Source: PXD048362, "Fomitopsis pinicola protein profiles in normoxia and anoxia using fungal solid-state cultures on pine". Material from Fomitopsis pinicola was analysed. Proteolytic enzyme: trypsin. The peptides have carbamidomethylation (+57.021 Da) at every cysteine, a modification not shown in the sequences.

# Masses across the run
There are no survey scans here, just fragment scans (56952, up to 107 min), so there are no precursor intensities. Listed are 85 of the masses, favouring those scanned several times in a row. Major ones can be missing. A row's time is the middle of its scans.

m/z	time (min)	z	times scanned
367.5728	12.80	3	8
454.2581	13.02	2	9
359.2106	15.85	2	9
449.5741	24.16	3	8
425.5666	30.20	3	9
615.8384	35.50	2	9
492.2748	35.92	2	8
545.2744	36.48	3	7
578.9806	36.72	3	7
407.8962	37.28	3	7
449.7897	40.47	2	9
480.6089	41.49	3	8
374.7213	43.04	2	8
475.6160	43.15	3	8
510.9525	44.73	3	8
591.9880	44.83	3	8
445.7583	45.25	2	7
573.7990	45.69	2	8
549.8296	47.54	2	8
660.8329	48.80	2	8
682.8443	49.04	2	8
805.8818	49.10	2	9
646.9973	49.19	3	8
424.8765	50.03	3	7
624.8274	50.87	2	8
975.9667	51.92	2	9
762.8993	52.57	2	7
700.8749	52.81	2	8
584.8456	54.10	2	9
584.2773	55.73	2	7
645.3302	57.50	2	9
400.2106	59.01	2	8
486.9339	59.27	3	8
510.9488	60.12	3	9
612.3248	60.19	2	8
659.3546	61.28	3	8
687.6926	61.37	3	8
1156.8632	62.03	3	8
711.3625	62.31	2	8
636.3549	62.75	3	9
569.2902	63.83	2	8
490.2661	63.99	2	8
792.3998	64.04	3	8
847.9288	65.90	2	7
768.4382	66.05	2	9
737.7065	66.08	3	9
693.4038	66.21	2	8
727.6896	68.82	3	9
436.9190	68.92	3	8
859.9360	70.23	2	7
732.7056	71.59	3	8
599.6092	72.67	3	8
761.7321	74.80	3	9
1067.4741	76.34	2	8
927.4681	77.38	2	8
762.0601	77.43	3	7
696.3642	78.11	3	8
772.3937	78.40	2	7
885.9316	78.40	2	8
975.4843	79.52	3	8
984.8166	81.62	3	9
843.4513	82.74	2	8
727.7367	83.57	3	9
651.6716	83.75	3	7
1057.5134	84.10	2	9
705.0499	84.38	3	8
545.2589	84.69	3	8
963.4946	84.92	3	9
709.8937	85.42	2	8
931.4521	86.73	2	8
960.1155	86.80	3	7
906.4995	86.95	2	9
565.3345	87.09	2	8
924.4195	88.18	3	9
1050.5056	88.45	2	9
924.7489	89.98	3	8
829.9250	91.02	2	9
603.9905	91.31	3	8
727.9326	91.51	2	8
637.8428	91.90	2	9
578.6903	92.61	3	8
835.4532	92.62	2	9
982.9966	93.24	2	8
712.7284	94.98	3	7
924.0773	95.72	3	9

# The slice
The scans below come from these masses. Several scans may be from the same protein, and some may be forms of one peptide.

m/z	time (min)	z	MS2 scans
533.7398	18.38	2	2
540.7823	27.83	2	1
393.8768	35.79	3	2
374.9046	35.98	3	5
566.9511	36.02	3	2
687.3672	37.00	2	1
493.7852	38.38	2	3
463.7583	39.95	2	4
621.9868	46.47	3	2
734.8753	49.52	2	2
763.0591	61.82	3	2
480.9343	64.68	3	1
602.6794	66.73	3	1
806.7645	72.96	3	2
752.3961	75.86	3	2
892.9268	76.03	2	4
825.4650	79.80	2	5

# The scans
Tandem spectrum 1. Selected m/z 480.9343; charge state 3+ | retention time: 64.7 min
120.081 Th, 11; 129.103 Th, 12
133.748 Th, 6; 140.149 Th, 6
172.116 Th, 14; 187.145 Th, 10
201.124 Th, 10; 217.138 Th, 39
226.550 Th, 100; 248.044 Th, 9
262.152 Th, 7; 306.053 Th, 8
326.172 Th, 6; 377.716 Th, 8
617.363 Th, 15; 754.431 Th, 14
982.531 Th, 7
Leading candidate: MILTEVHLLESR (highly likely)
Protein: PCI domain-containing protein (FOMPIDRAFT_1024375, S8FKV7, Fomitopsis schrenkii)
Annotated peaks:
120.081 Th, 11 <?>; 129.103 Th, 12 <?>
133.748 Th, 6 <?>; 140.149 Th, 6 <?>
172.116 Th, 14 <?>; 187.145 Th, 10 <?>
201.124 Th, 10 <?>; 217.138 Th, 39 <a(2)>
226.550 Th, 100 <?>; 248.044 Th, 9 <?>
262.152 Th, 7 <y(2)>; 306.053 Th, 8 <?>
326.172 Th, 6 <?>; 377.716 Th, 8 <y(6)^2>
617.363 Th, 15 <y(5)>; 754.431 Th, 14 <y(6)>
982.531 Th, 7 <y(8)>

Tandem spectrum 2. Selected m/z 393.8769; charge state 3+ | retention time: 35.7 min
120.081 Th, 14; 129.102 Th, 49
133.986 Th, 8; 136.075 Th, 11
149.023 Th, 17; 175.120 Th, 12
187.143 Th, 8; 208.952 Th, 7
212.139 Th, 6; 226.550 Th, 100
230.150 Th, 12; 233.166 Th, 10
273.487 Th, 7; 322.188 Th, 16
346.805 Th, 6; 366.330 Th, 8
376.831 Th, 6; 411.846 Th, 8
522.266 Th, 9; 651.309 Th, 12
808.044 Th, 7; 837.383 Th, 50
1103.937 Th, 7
Leading candidate: ITKWEAEFR (highly likely)
Protein: ATP synthase subunit alpha (DAEQUDRAFT_696683, A0A165MIZ7, Daedalea quercina)
Annotated peaks:
120.081 Th, 14 <immonium F>; 129.102 Th, 49 <?>
133.986 Th, 8 <?>; 136.075 Th, 11 <?>
149.023 Th, 17 <?>; 175.120 Th, 12 <y(1)>
187.143 Th, 8 <a(2)>; 208.952 Th, 7 <?>
212.139 Th, 6 <?>; 226.550 Th, 100 <?>
230.150 Th, 12 <?>; 233.166 Th, 10 <?>
273.487 Th, 7 <?>; 322.188 Th, 16 <y(2)>
346.805 Th, 6 <?>; 366.330 Th, 8 <?>
376.831 Th, 6 <?>; 411.846 Th, 8 <?>
522.266 Th, 9 <y(4)>; 651.309 Th, 12 <y(5)>
808.044 Th, 7 <?>; 837.383 Th, 50 <y(6)>
1103.937 Th, 7 <?>

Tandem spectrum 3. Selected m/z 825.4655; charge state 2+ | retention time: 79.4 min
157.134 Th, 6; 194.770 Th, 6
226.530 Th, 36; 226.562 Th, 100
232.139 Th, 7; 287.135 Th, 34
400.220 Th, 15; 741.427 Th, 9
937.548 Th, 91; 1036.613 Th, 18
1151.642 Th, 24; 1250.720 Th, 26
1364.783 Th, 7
Leading candidate: TGQIVDVPVGPELLGR (highly likely)
Protein: ATP synthase subunit alpha (DAEQUDRAFT_696683, A0A165MIZ7, Daedalea quercina)
Annotated peaks:
157.134 Th, 6 <?>; 194.770 Th, 6 <?>
226.530 Th, 36 <?>; 226.562 Th, 100 <?>
232.139 Th, 7 <y(2)>; 287.135 Th, 34 <b(3)>
400.220 Th, 15 <b(4)>; 741.427 Th, 9 <y(7)>
937.548 Th, 91 <y(9)>; 1036.613 Th, 18 <y(10)>
1151.642 Th, 24 <y(11)>; 1250.720 Th, 26 <y(12)>
1364.783 Th, 7 <?>

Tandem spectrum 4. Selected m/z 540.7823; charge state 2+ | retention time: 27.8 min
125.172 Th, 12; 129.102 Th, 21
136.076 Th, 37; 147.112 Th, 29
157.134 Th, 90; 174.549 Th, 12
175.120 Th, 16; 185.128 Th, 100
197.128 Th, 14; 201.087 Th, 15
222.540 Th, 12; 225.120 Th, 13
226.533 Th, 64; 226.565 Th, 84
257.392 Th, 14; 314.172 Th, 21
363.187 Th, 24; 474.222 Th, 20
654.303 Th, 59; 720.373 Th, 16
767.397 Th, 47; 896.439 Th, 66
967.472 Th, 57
Leading candidate: LAELYQSEK (almost certain)
Protein: PCI domain-containing protein (FOMPIDRAFT_1024375, S8FKV7, Fomitopsis schrenkii)
Annotated peaks:
125.172 Th, 12 <?>; 129.102 Th, 21 <y(1)-18>
136.076 Th, 37 <immonium Y>; 147.112 Th, 29 <y(1)>
157.134 Th, 90 <a(2)>; 174.549 Th, 12 <?>
175.120 Th, 16 <?>; 185.128 Th, 100 <b(2)>
197.128 Th, 14 <?>; 201.087 Th, 15 <internal AE>
222.540 Th, 12 <?>; 225.120 Th, 13 <?>
226.533 Th, 64 <?>; 226.565 Th, 84 <?>
257.392 Th, 14 <?>; 314.172 Th, 21 <b(3)>
363.187 Th, 24 <y(3)>; 474.222 Th, 20 <y(4)-17>
654.303 Th, 59 <y(5)>; 720.373 Th, 16 <?>
767.397 Th, 47 <y(6)>; 896.439 Th, 66 <y(7)>
967.472 Th, 57 <y(8)>

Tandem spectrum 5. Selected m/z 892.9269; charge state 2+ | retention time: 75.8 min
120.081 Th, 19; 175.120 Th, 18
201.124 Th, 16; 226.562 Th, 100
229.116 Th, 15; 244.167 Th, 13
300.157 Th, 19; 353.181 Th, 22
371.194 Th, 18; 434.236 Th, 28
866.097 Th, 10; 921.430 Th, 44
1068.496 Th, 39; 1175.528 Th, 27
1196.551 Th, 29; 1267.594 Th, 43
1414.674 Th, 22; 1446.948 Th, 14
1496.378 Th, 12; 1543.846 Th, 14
Leading candidate: EVAAFAQFGSDLDASTR (almost certain)
Protein: ATP synthase subunit alpha (DAEQUDRAFT_696683, A0A165MIZ7, Daedalea quercina)
Annotated peaks:
120.081 Th, 19 <immonium F>; 175.120 Th, 18 <y(1)>
201.124 Th, 16 <a(2)>; 226.562 Th, 100 <?>
229.116 Th, 15 <b(2)>; 244.167 Th, 13 <?>
300.157 Th, 19 <b(3)>; 353.181 Th, 22 <b(4)-18>
371.194 Th, 18 <b(4)>; 434.236 Th, 28 <y(4)>
866.097 Th, 10 <?>; 921.430 Th, 44 <b(9)>
1068.496 Th, 39 <y(10)>; 1175.528 Th, 27 <?>
1196.551 Th, 29 <y(11)>; 1267.594 Th, 43 <y(12)>
1414.674 Th, 22 <y(13)>; 1446.948 Th, 14 <?>
1496.378 Th, 12 <?>; 1543.846 Th, 14 <?>

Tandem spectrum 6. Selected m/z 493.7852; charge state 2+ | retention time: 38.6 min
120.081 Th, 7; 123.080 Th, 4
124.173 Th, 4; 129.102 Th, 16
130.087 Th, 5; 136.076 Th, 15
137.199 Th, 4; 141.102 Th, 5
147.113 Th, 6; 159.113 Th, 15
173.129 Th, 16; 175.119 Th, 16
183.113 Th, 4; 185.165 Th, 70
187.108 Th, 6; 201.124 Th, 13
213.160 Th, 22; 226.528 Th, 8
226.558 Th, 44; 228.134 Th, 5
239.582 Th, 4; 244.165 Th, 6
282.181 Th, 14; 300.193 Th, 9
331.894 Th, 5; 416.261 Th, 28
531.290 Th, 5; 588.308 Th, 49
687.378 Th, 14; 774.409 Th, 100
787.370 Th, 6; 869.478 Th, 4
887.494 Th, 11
Leading candidate: VLSVGDGIAR (almost certain)
Protein: ATP synthase subunit alpha (DAEQUDRAFT_696683, A0A165MIZ7, Daedalea quercina)
Annotated peaks:
120.081 Th, 7 <?>; 123.080 Th, 4 <?>
124.173 Th, 4 <?>; 129.102 Th, 16 <?>
130.087 Th, 5 <?>; 136.076 Th, 15 <?>
137.199 Th, 4 <?>; 141.102 Th, 5 <?>
147.113 Th, 6 <?>; 159.113 Th, 15 <internal SV-28>
173.129 Th, 16 <internal LS-28>; 175.119 Th, 16 <y(1)>
183.113 Th, 4 <internal LS-18>; 185.165 Th, 70 <a(2)>
187.108 Th, 6 <internal SV>; 201.124 Th, 13 <internal LS>
213.160 Th, 22 <b(2)>; 226.528 Th, 8 <?>
226.558 Th, 44 <?>; 228.134 Th, 5 <?>
239.582 Th, 4 <?>; 244.165 Th, 6 <?>
282.181 Th, 14 <b(3)-18>; 300.193 Th, 9 <b(3)>
331.894 Th, 5 <?>; 416.261 Th, 28 <y(4)>
531.290 Th, 5 <y(5)>; 588.308 Th, 49 <y(6)>
687.378 Th, 14 <y(7)>; 774.409 Th, 100 <y(8)>
787.370 Th, 6 <?>; 869.478 Th, 4 <y(9)-18>
887.494 Th, 11 <y(9)>

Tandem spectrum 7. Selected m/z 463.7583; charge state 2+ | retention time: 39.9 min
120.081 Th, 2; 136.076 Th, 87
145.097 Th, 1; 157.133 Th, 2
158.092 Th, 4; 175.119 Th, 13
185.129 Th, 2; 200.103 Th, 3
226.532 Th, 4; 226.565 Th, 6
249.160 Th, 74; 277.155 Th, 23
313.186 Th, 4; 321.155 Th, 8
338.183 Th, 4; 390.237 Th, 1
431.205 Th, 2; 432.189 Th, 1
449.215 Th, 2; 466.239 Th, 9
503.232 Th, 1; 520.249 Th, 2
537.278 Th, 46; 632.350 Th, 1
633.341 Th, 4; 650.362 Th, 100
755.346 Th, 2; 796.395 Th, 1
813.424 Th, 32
Leading candidate: LYLAQYR (almost certain)
Protein: ATP synthase subunit alpha (DAEQUDRAFT_696683, A0A165MIZ7, Daedalea quercina)
Annotated peaks:
120.081 Th, 2 <?>; 136.076 Th, 87 <immonium Y>
145.097 Th, 1 <?>; 157.133 Th, 2 <internal LA-28>
158.092 Th, 4 <y(1)-17>; 175.119 Th, 13 <y(1)>
185.129 Th, 2 <internal LA>; 200.103 Th, 3 <internal AQ>
226.532 Th, 4 <?>; 226.565 Th, 6 <?>
249.160 Th, 74 <a(2)>; 277.155 Th, 23 <b(2)>
313.186 Th, 4 <internal LAQ>; 321.155 Th, 8 <y(2)-17>
338.183 Th, 4 <y(2)>; 390.237 Th, 1 <b(3)>
431.205 Th, 2 <?>; 432.189 Th, 1 <?>
449.215 Th, 2 <y(3)-17>; 466.239 Th, 9 <y(3)>
503.232 Th, 1 <?>; 520.249 Th, 2 <y(4)-17>
537.278 Th, 46 <y(4)>; 632.350 Th, 1 <?>
633.341 Th, 4 <y(5)-17>; 650.362 Th, 100 <y(5)>
755.346 Th, 2 <?>; 796.395 Th, 1 <y(6)-17>
813.424 Th, 32 <y(6)>

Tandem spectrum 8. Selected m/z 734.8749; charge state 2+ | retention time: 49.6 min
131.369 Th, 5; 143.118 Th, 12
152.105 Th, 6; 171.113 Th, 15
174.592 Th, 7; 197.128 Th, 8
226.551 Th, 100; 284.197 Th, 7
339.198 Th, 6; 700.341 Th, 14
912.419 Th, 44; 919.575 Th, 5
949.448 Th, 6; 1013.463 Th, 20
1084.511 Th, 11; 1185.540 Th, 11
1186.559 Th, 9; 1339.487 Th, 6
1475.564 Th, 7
Leading candidate: AVLTATPDYAYGAR (highly likely)
Protein: peptidylprolyl isomerase (FOMPIDRAFT_1139187, S8EQ61, Fomitopsis schrenkii)
Annotated peaks:
131.369 Th, 5 <?>; 143.118 Th, 12 <a(2)>
152.105 Th, 6 <?>; 171.113 Th, 15 <b(2)>
174.592 Th, 7 <?>; 197.128 Th, 8 <?>
226.551 Th, 100 <?>; 284.197 Th, 7 <b(3)>
339.198 Th, 6 <?>; 700.341 Th, 14 <y(6)>
912.419 Th, 44 <y(8)>; 919.575 Th, 5 <?>
949.448 Th, 6 <?>; 1013.463 Th, 20 <y(9)>
1084.511 Th, 11 <y(10)>; 1185.540 Th, 11 <?>
1186.559 Th, 9 <?>; 1339.487 Th, 6 <?>
1475.564 Th, 7 <?>

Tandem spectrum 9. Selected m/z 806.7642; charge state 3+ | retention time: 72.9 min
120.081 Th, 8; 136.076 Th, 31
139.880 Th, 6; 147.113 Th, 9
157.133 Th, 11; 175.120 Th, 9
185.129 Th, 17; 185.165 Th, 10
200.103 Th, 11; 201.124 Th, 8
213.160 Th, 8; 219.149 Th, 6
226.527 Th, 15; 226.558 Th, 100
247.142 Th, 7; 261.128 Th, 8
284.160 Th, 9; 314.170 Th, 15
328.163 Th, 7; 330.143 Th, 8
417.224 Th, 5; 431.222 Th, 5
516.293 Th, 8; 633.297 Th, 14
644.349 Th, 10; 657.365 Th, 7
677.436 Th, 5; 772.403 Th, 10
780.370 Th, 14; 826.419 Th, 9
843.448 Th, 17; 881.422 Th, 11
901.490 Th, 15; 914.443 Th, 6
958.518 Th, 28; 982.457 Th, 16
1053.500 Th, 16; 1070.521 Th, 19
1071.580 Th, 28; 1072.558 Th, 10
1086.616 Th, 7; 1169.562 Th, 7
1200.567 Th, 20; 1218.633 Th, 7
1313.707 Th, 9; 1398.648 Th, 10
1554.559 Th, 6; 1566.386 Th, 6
Leading candidate: IVEPYRVVEVEYVAQQVGQGR (highly likely)
Protein: PCI domain-containing protein (FOMPIDRAFT_1024375, S8FKV7, Fomitopsis schrenkii)
Annotated peaks:
120.081 Th, 8 <?>; 136.076 Th, 31 <immonium Y>
139.880 Th, 6 <?>; 147.113 Th, 9 <?>
157.133 Th, 11 <?>; 175.120 Th, 9 <y(1)>
185.129 Th, 17 <?>; 185.165 Th, 10 <a(2)>
200.103 Th, 11 <?>; 201.124 Th, 8 <?>
213.160 Th, 8 <b(2)>; 219.149 Th, 6 <?>
226.527 Th, 15 <?>; 226.558 Th, 100 <?>
247.142 Th, 7 <?>; 261.128 Th, 8 <?>
284.160 Th, 9 <?>; 314.170 Th, 15 <y(6)-17^2>
328.163 Th, 7 <internal AQQ>; 330.143 Th, 8 <?>
417.224 Th, 5 <y(4)>; 431.222 Th, 5 <?>
516.293 Th, 8 <y(5)>; 633.297 Th, 14 <?>
644.349 Th, 10 <y(6)>; 657.365 Th, 7 <b(11)^2>
677.436 Th, 5 <?>; 772.403 Th, 10 <y(7)>
780.370 Th, 14 <?>; 826.419 Th, 9 <y(8)-17>
843.448 Th, 17 <y(8)>; 881.422 Th, 11 <?>
901.490 Th, 15 <?>; 914.443 Th, 6 <?>
958.518 Th, 28 <?>; 982.457 Th, 16 <?>
1053.500 Th, 16 <?>; 1070.521 Th, 19 <?>
1071.580 Th, 28 <?>; 1072.558 Th, 10 <?>
1086.616 Th, 7 <?>; 1169.562 Th, 7 <?>
1200.567 Th, 20 <?>; 1218.633 Th, 7 <?>
1313.707 Th, 9 <b(11)>; 1398.648 Th, 10 <?>
1554.559 Th, 6 <?>; 1566.386 Th, 6 <?>
Looks chimeric with: ALEVFATTFGGSAEGR/2 at m/z 806.90, with b(2) 185.129, y(7) 633.297, y(8) 780.370, y(11) 1053.500, y(12) 1200.567

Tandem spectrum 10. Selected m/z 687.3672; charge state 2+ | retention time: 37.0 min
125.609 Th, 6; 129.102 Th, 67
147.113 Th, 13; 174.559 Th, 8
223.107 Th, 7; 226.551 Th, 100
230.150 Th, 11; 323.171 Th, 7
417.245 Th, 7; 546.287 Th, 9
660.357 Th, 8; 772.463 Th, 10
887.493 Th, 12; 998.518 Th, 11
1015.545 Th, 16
Leading candidate: (+42.01)-STKQDLLEQAAK (almost certain)
Protein: PCI domain-containing protein (FOMPIDRAFT_1024375, S8FKV7, Fomitopsis schrenkii)
Annotated peaks:
125.609 Th, 6 <?>; 129.102 Th, 67 <y(1)-18>
147.113 Th, 13 <y(1)>; 174.559 Th, 8 <?>
223.107 Th, 7 <?>; 226.551 Th, 100 <?>
230.150 Th, 11 <?>; 323.171 Th, 7 <?>
417.245 Th, 7 <y(4)>; 546.287 Th, 9 <y(5)>
660.357 Th, 8 <?>; 772.463 Th, 10 <y(7)>
887.493 Th, 12 <y(8)>; 998.518 Th, 11 <y(9)-17>
1015.545 Th, 16 <y(9)>

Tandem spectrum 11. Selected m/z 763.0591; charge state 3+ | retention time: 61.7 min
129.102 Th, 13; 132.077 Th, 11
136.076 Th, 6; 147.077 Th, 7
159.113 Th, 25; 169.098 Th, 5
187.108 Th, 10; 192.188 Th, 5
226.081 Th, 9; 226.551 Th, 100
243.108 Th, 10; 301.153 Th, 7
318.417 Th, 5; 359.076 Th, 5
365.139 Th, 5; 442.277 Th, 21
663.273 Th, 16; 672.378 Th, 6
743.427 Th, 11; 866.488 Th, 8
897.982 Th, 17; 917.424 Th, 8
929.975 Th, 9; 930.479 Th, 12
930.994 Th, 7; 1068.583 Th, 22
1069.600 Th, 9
Leading candidate: SVNQPM(+15.99)M(+15.99)TGIKPIDAMVPIGR (highly likely)
Protein: ATP synthase subunit alpha (DAEQUDRAFT_696683, A0A165MIZ7, Daedalea quercina)
Annotated peaks:
129.102 Th, 13 <?>; 132.077 Th, 11 <?>
136.076 Th, 6 <?>; 147.077 Th, 7 <?>
159.113 Th, 25 <a(2)>; 169.098 Th, 5 <b(2)-18>
187.108 Th, 10 <b(2)>; 192.188 Th, 5 <?>
226.081 Th, 9 <?>; 226.551 Th, 100 <?>
243.108 Th, 10 <?>; 301.153 Th, 7 <b(3)>
318.417 Th, 5 <?>; 359.076 Th, 5 <?>
365.139 Th, 5 <?>; 442.277 Th, 21 <y(4)>
663.273 Th, 16 <?>; 672.378 Th, 6 <y(6)>
743.427 Th, 11 <y(7)>; 866.488 Th, 8 <?>
897.982 Th, 17 <y(17)-64^2>; 917.424 Th, 8 <?>
929.975 Th, 9 <y(17)^2>; 930.479 Th, 12 <y(17)^2 M+1>
930.994 Th, 7 <?>; 1068.583 Th, 22 <y(10)>
1069.600 Th, 9 <?>

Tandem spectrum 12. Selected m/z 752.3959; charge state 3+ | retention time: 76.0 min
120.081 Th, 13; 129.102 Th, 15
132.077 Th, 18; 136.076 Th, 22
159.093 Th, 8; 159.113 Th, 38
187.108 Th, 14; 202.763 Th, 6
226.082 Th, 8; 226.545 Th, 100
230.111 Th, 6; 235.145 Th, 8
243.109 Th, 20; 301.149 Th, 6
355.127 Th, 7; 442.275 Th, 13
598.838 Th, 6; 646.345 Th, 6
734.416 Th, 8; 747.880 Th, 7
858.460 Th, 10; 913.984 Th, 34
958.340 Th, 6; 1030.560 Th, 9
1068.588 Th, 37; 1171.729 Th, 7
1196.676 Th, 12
Against scan 11, this peptide measures about 31.99 Da lighter. Shared peaks include that scan's b(2), b(3), y(4) and y(10). Shifted by that mass, divided by the ion's charge: that scan's y(17)^2 to 913.984.
Leading candidate: SVNQPMMTGIKPIDAMVPIGR (highly likely)
Protein: ATP synthase subunit alpha (DAEQUDRAFT_696683, A0A165MIZ7, Daedalea quercina)
Annotated peaks:
120.081 Th, 13 <?>; 129.102 Th, 15 <?>
132.077 Th, 18 <?>; 136.076 Th, 22 <?>
159.093 Th, 8 <?>; 159.113 Th, 38 <a(2)>
187.108 Th, 14 <b(2)>; 202.763 Th, 6 <?>
226.082 Th, 8 <?>; 226.545 Th, 100 <?>
230.111 Th, 6 <?>; 235.145 Th, 8 <?>
243.109 Th, 20 <internal NQ>; 301.149 Th, 6 <b(3)>
355.127 Th, 7 <?>; 442.275 Th, 13 <y(4)>
598.838 Th, 6 <y(11)^2>; 646.345 Th, 6 <?>
734.416 Th, 8 <y(14)^2>; 747.880 Th, 7 <b(14)-18^2>
858.460 Th, 10 <y(8)>; 913.984 Th, 34 <y(17)^2>
958.340 Th, 6 <?>; 1030.560 Th, 9 <?>
1068.588 Th, 37 <y(10)>; 1171.729 Th, 7 <?>
1196.676 Th, 12 <y(11)>

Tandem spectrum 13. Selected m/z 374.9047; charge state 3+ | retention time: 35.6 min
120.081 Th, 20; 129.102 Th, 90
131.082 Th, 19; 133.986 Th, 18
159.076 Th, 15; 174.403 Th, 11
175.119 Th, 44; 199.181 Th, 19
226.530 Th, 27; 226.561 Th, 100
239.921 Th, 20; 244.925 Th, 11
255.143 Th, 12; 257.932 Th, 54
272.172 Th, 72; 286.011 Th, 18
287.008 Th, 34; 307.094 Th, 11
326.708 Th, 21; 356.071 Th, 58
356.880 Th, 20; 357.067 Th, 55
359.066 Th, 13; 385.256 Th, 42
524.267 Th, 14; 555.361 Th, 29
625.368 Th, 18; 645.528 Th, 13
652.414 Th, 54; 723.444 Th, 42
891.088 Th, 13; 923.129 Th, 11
Leading candidate: ASLKAPGILPR (almost certain)
Protein: ATP synthase subunit alpha (DAEQUDRAFT_696683, A0A165MIZ7, Daedalea quercina)
Annotated peaks:
120.081 Th, 20 <?>; 129.102 Th, 90 <?>
131.082 Th, 19 <a(2)>; 133.986 Th, 18 <?>
159.076 Th, 15 <b(2)>; 174.403 Th, 11 <?>
175.119 Th, 44 <y(1)>; 199.181 Th, 19 <?>
226.530 Th, 27 <?>; 226.561 Th, 100 <?>
239.921 Th, 20 <?>; 244.925 Th, 11 <?>
255.143 Th, 12 <y(2)-17>; 257.932 Th, 54 <?>
272.172 Th, 72 <y(2)>; 286.011 Th, 18 <?>
287.008 Th, 34 <?>; 307.094 Th, 11 <?>
326.708 Th, 21 <y(6)^2>; 356.071 Th, 58 <?>
356.880 Th, 20 <?>; 357.067 Th, 55 <?>
359.066 Th, 13 <?>; 385.256 Th, 42 <y(3)>
524.267 Th, 14 <?>; 555.361 Th, 29 <y(5)>
625.368 Th, 18 <b(7)>; 645.528 Th, 13 <?>
652.414 Th, 54 <y(6)>; 723.444 Th, 42 <y(7)>
891.088 Th, 13 <?>; 923.129 Th, 11 <?>

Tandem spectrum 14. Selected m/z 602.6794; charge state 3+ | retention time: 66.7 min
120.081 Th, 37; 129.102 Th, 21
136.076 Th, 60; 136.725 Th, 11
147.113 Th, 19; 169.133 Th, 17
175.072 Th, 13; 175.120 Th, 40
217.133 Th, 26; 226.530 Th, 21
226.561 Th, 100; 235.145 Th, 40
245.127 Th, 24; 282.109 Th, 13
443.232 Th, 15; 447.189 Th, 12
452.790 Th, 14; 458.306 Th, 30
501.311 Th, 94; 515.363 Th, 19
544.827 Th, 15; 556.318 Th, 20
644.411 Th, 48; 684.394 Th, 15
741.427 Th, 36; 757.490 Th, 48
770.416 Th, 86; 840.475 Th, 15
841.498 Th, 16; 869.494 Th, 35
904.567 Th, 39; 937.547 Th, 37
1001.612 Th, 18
Against scan 3, the neutral mass is about 156.10 Da heavier. Recurring here: that scan's y(7) and y(9). Shifted by that mass: scan 3's b(3) to 443.232 (b(4) here), b(4) to 556.318 (b(5) here).
Leading candidate: RTGQIVDVPVGPELLGR (almost certain)
Protein: ATP synthase subunit alpha (DAEQUDRAFT_696683, A0A165MIZ7, Daedalea quercina)
Annotated peaks:
120.081 Th, 37 <?>; 129.102 Th, 21 <?>
136.076 Th, 60 <?>; 136.725 Th, 11 <?>
147.113 Th, 19 <?>; 169.133 Th, 17 <?>
175.072 Th, 13 <?>; 175.120 Th, 40 <y(1)>
217.133 Th, 26 <?>; 226.530 Th, 21 <?>
226.561 Th, 100 <?>; 235.145 Th, 40 <?>
245.127 Th, 24 <?>; 282.109 Th, 13 <?>
443.232 Th, 15 <b(4)>; 447.189 Th, 12 <?>
452.790 Th, 14 <?>; 458.306 Th, 30 <y(4)>
501.311 Th, 94 <?>; 515.363 Th, 19 <?>
544.827 Th, 15 <?>; 556.318 Th, 20 <b(5)>
644.411 Th, 48 <?>; 684.394 Th, 15 <y(6)>
741.427 Th, 36 <y(7)>; 757.490 Th, 48 <?>
770.416 Th, 86 <b(7)>; 840.475 Th, 15 <?>
841.498 Th, 16 <?>; 869.494 Th, 35 <b(8)>
904.567 Th, 39 <?>; 937.547 Th, 37 <y(9)>
1001.612 Th, 18 <?>
Looks chimeric with: DSPFLEVLKR/2 at m/z 602.34, with b(4) 447.189, y(4) 515.363, y(5) 644.411, y(6) 757.490, y(7) 904.567, y(8) 1001.612

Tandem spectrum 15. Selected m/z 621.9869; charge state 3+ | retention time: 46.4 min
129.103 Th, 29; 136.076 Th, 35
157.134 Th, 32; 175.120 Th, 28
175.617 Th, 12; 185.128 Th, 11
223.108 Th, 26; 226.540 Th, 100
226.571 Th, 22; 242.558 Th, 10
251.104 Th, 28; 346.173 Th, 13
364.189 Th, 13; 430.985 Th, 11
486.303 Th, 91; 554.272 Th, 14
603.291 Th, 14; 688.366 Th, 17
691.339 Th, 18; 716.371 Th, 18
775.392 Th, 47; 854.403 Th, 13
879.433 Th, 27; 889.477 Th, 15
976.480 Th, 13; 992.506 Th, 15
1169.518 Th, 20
Leading candidate: ALKDYQQELSSDPTIR (highly likely)
Protein: PCI domain-containing protein (FOMPIDRAFT_1024375, S8FKV7, Fomitopsis schrenkii)
Annotated peaks:
129.103 Th, 29 <?>; 136.076 Th, 35 <immonium Y>
157.134 Th, 32 <a(2)>; 175.120 Th, 28 <y(1)>
175.617 Th, 12 <?>; 185.128 Th, 11 <b(2)>
223.108 Th, 26 <?>; 226.540 Th, 100 <?>
226.571 Th, 22 <?>; 242.558 Th, 10 <?>
251.104 Th, 28 <?>; 346.173 Th, 13 <?>
364.189 Th, 13 <?>; 430.985 Th, 11 <?>
486.303 Th, 91 <y(4)>; 554.272 Th, 14 <?>
603.291 Th, 14 <?>; 688.366 Th, 17 <y(6)>
691.339 Th, 18 <?>; 716.371 Th, 18 <?>
775.392 Th, 47 <y(7)>; 854.403 Th, 13 <?>
879.433 Th, 27 <?>; 889.477 Th, 15 <?>
976.480 Th, 13 <b(8)>; 992.506 Th, 15 <?>
1169.518 Th, 20 <?>

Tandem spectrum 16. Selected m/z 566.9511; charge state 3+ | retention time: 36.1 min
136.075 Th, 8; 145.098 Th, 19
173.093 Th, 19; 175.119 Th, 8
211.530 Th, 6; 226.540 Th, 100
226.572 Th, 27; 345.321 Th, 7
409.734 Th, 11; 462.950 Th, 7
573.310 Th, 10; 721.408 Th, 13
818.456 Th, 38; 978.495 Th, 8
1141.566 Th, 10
Leading candidate: TAANSIYCPPHLQAR (highly likely)
Protein: PCI domain-containing protein (FOMPIDRAFT_1024375, S8FKV7, Fomitopsis schrenkii)
Annotated peaks:
136.075 Th, 8 <immonium Y>; 145.098 Th, 19 <a(2)>
173.093 Th, 19 <b(2)>; 175.119 Th, 8 <y(1)>
211.530 Th, 6 <?>; 226.540 Th, 100 <?>
226.572 Th, 27 <?>; 345.321 Th, 7 <?>
409.734 Th, 11 <y(7)^2>; 462.950 Th, 7 <?>
573.310 Th, 10 <internal PPHLQ>; 721.408 Th, 13 <y(6)>
818.456 Th, 38 <y(7)>; 978.495 Th, 8 <y(8)>
1141.566 Th, 10 <y(9)>

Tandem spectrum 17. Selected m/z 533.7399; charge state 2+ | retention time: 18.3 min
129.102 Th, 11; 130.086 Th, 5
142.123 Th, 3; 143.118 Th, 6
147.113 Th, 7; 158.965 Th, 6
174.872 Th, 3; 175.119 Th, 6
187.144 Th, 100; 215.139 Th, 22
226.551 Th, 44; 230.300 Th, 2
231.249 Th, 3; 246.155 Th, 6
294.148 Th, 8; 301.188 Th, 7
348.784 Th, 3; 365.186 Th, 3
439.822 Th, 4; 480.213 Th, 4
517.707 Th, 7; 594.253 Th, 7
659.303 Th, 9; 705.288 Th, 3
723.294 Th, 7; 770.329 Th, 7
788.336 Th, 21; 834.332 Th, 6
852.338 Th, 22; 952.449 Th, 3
Leading candidate: TLEENDAM(+15.99)K (almost certain)
Protein: ATP synthase subunit alpha (DAEQUDRAFT_696683, A0A165MIZ7, Daedalea quercina)
Annotated peaks:
129.102 Th, 11 <y(1)-18>; 130.086 Th, 5 <y(1)-17>
142.123 Th, 3 <?>; 143.118 Th, 6 <?>
147.113 Th, 7 <y(1)>; 158.965 Th, 6 <?>
174.872 Th, 3 <?>; 175.119 Th, 6 <?>
187.144 Th, 100 <a(2)>; 215.139 Th, 22 <b(2)>
226.551 Th, 44 <?>; 230.300 Th, 2 <?>
231.249 Th, 3 <?>; 246.155 Th, 6 <?>
294.148 Th, 8 <y(2)>; 301.188 Th, 7 <y(3)-64>
348.784 Th, 3 <?>; 365.186 Th, 3 <y(3)>
439.822 Th, 4 <?>; 480.213 Th, 4 <y(4)>
517.707 Th, 7 <?>; 594.253 Th, 7 <y(5)>
659.303 Th, 9 <y(6)-64>; 705.288 Th, 3 <y(6)-18>
723.294 Th, 7 <y(6)>; 770.329 Th, 7 <?>
788.336 Th, 21 <y(7)-64>; 834.332 Th, 6 <y(7)-18>
852.338 Th, 22 <y(7)>; 952.449 Th, 3 <?>

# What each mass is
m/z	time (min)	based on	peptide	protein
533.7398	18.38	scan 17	TLEENDAM(+15.99)K	ATP synthase subunit alpha (A0A165MIZ7)
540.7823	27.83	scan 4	LAELYQSEK	PCI domain-containing protein (S8FKV7)
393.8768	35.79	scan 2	ITKWEAEFR	ATP synthase subunit alpha (A0A165MIZ7)
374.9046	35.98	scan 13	ASLKAPGILPR	ATP synthase subunit alpha (A0A165MIZ7)
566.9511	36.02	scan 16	TAANSIYCPPHLQAR	PCI domain-containing protein (S8FKV7)
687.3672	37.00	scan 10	(+42.01)-STKQDLLEQAAK	PCI domain-containing protein (S8FKV7)
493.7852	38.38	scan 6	VLSVGDGIAR	ATP synthase subunit alpha (A0A165MIZ7)
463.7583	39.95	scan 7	LYLAQYR	ATP synthase subunit alpha (A0A165MIZ7)
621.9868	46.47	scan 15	ALKDYQQELSSDPTIR	PCI domain-containing protein (S8FKV7)
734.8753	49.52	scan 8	AVLTATPDYAYGAR	peptidylprolyl isomerase (S8EQ61)
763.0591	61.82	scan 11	SVNQPM(+15.99)M(+15.99)TGIKPIDAMVPIGR	ATP synthase subunit alpha (A0A165MIZ7)
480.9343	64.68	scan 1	MILTEVHLLESR	PCI domain-containing protein (S8FKV7)
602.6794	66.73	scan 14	RTGQIVDVPVGPELLGR	ATP synthase subunit alpha (A0A165MIZ7)
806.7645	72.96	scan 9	IVEPYRVVEVEYVAQQVGQGR	PCI domain-containing protein (S8FKV7)
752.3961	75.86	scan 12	SVNQPMMTGIKPIDAMVPIGR	ATP synthase subunit alpha (A0A165MIZ7)
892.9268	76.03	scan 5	EVAAFAQFGSDLDASTR	ATP synthase subunit alpha (A0A165MIZ7)
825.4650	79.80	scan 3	TGQIVDVPVGPELLGR	ATP synthase subunit alpha (A0A165MIZ7)

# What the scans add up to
- Scans 1, 4, 9, 10, 15 and 16: 6 peptides of PCI domain-containing protein (FOMPIDRAFT_1024375, S8FKV7, Fomitopsis schrenkii). These scans cover residues 2-13, 54-62, 165-176, 196-210, 306-321 and 339-359 of its 423 residues.
- Scans 2, 3, 5, 6, 7, 11, 12, 13, 14 and 17: 9 peptides of ATP synthase subunit alpha (DAEQUDRAFT_696683, A0A165MIZ7, Daedalea quercina). These scans cover residues 66-75, 125-141, 164-174, 176-196, 254-262, 427-450 and 496-504 of its 544 residues.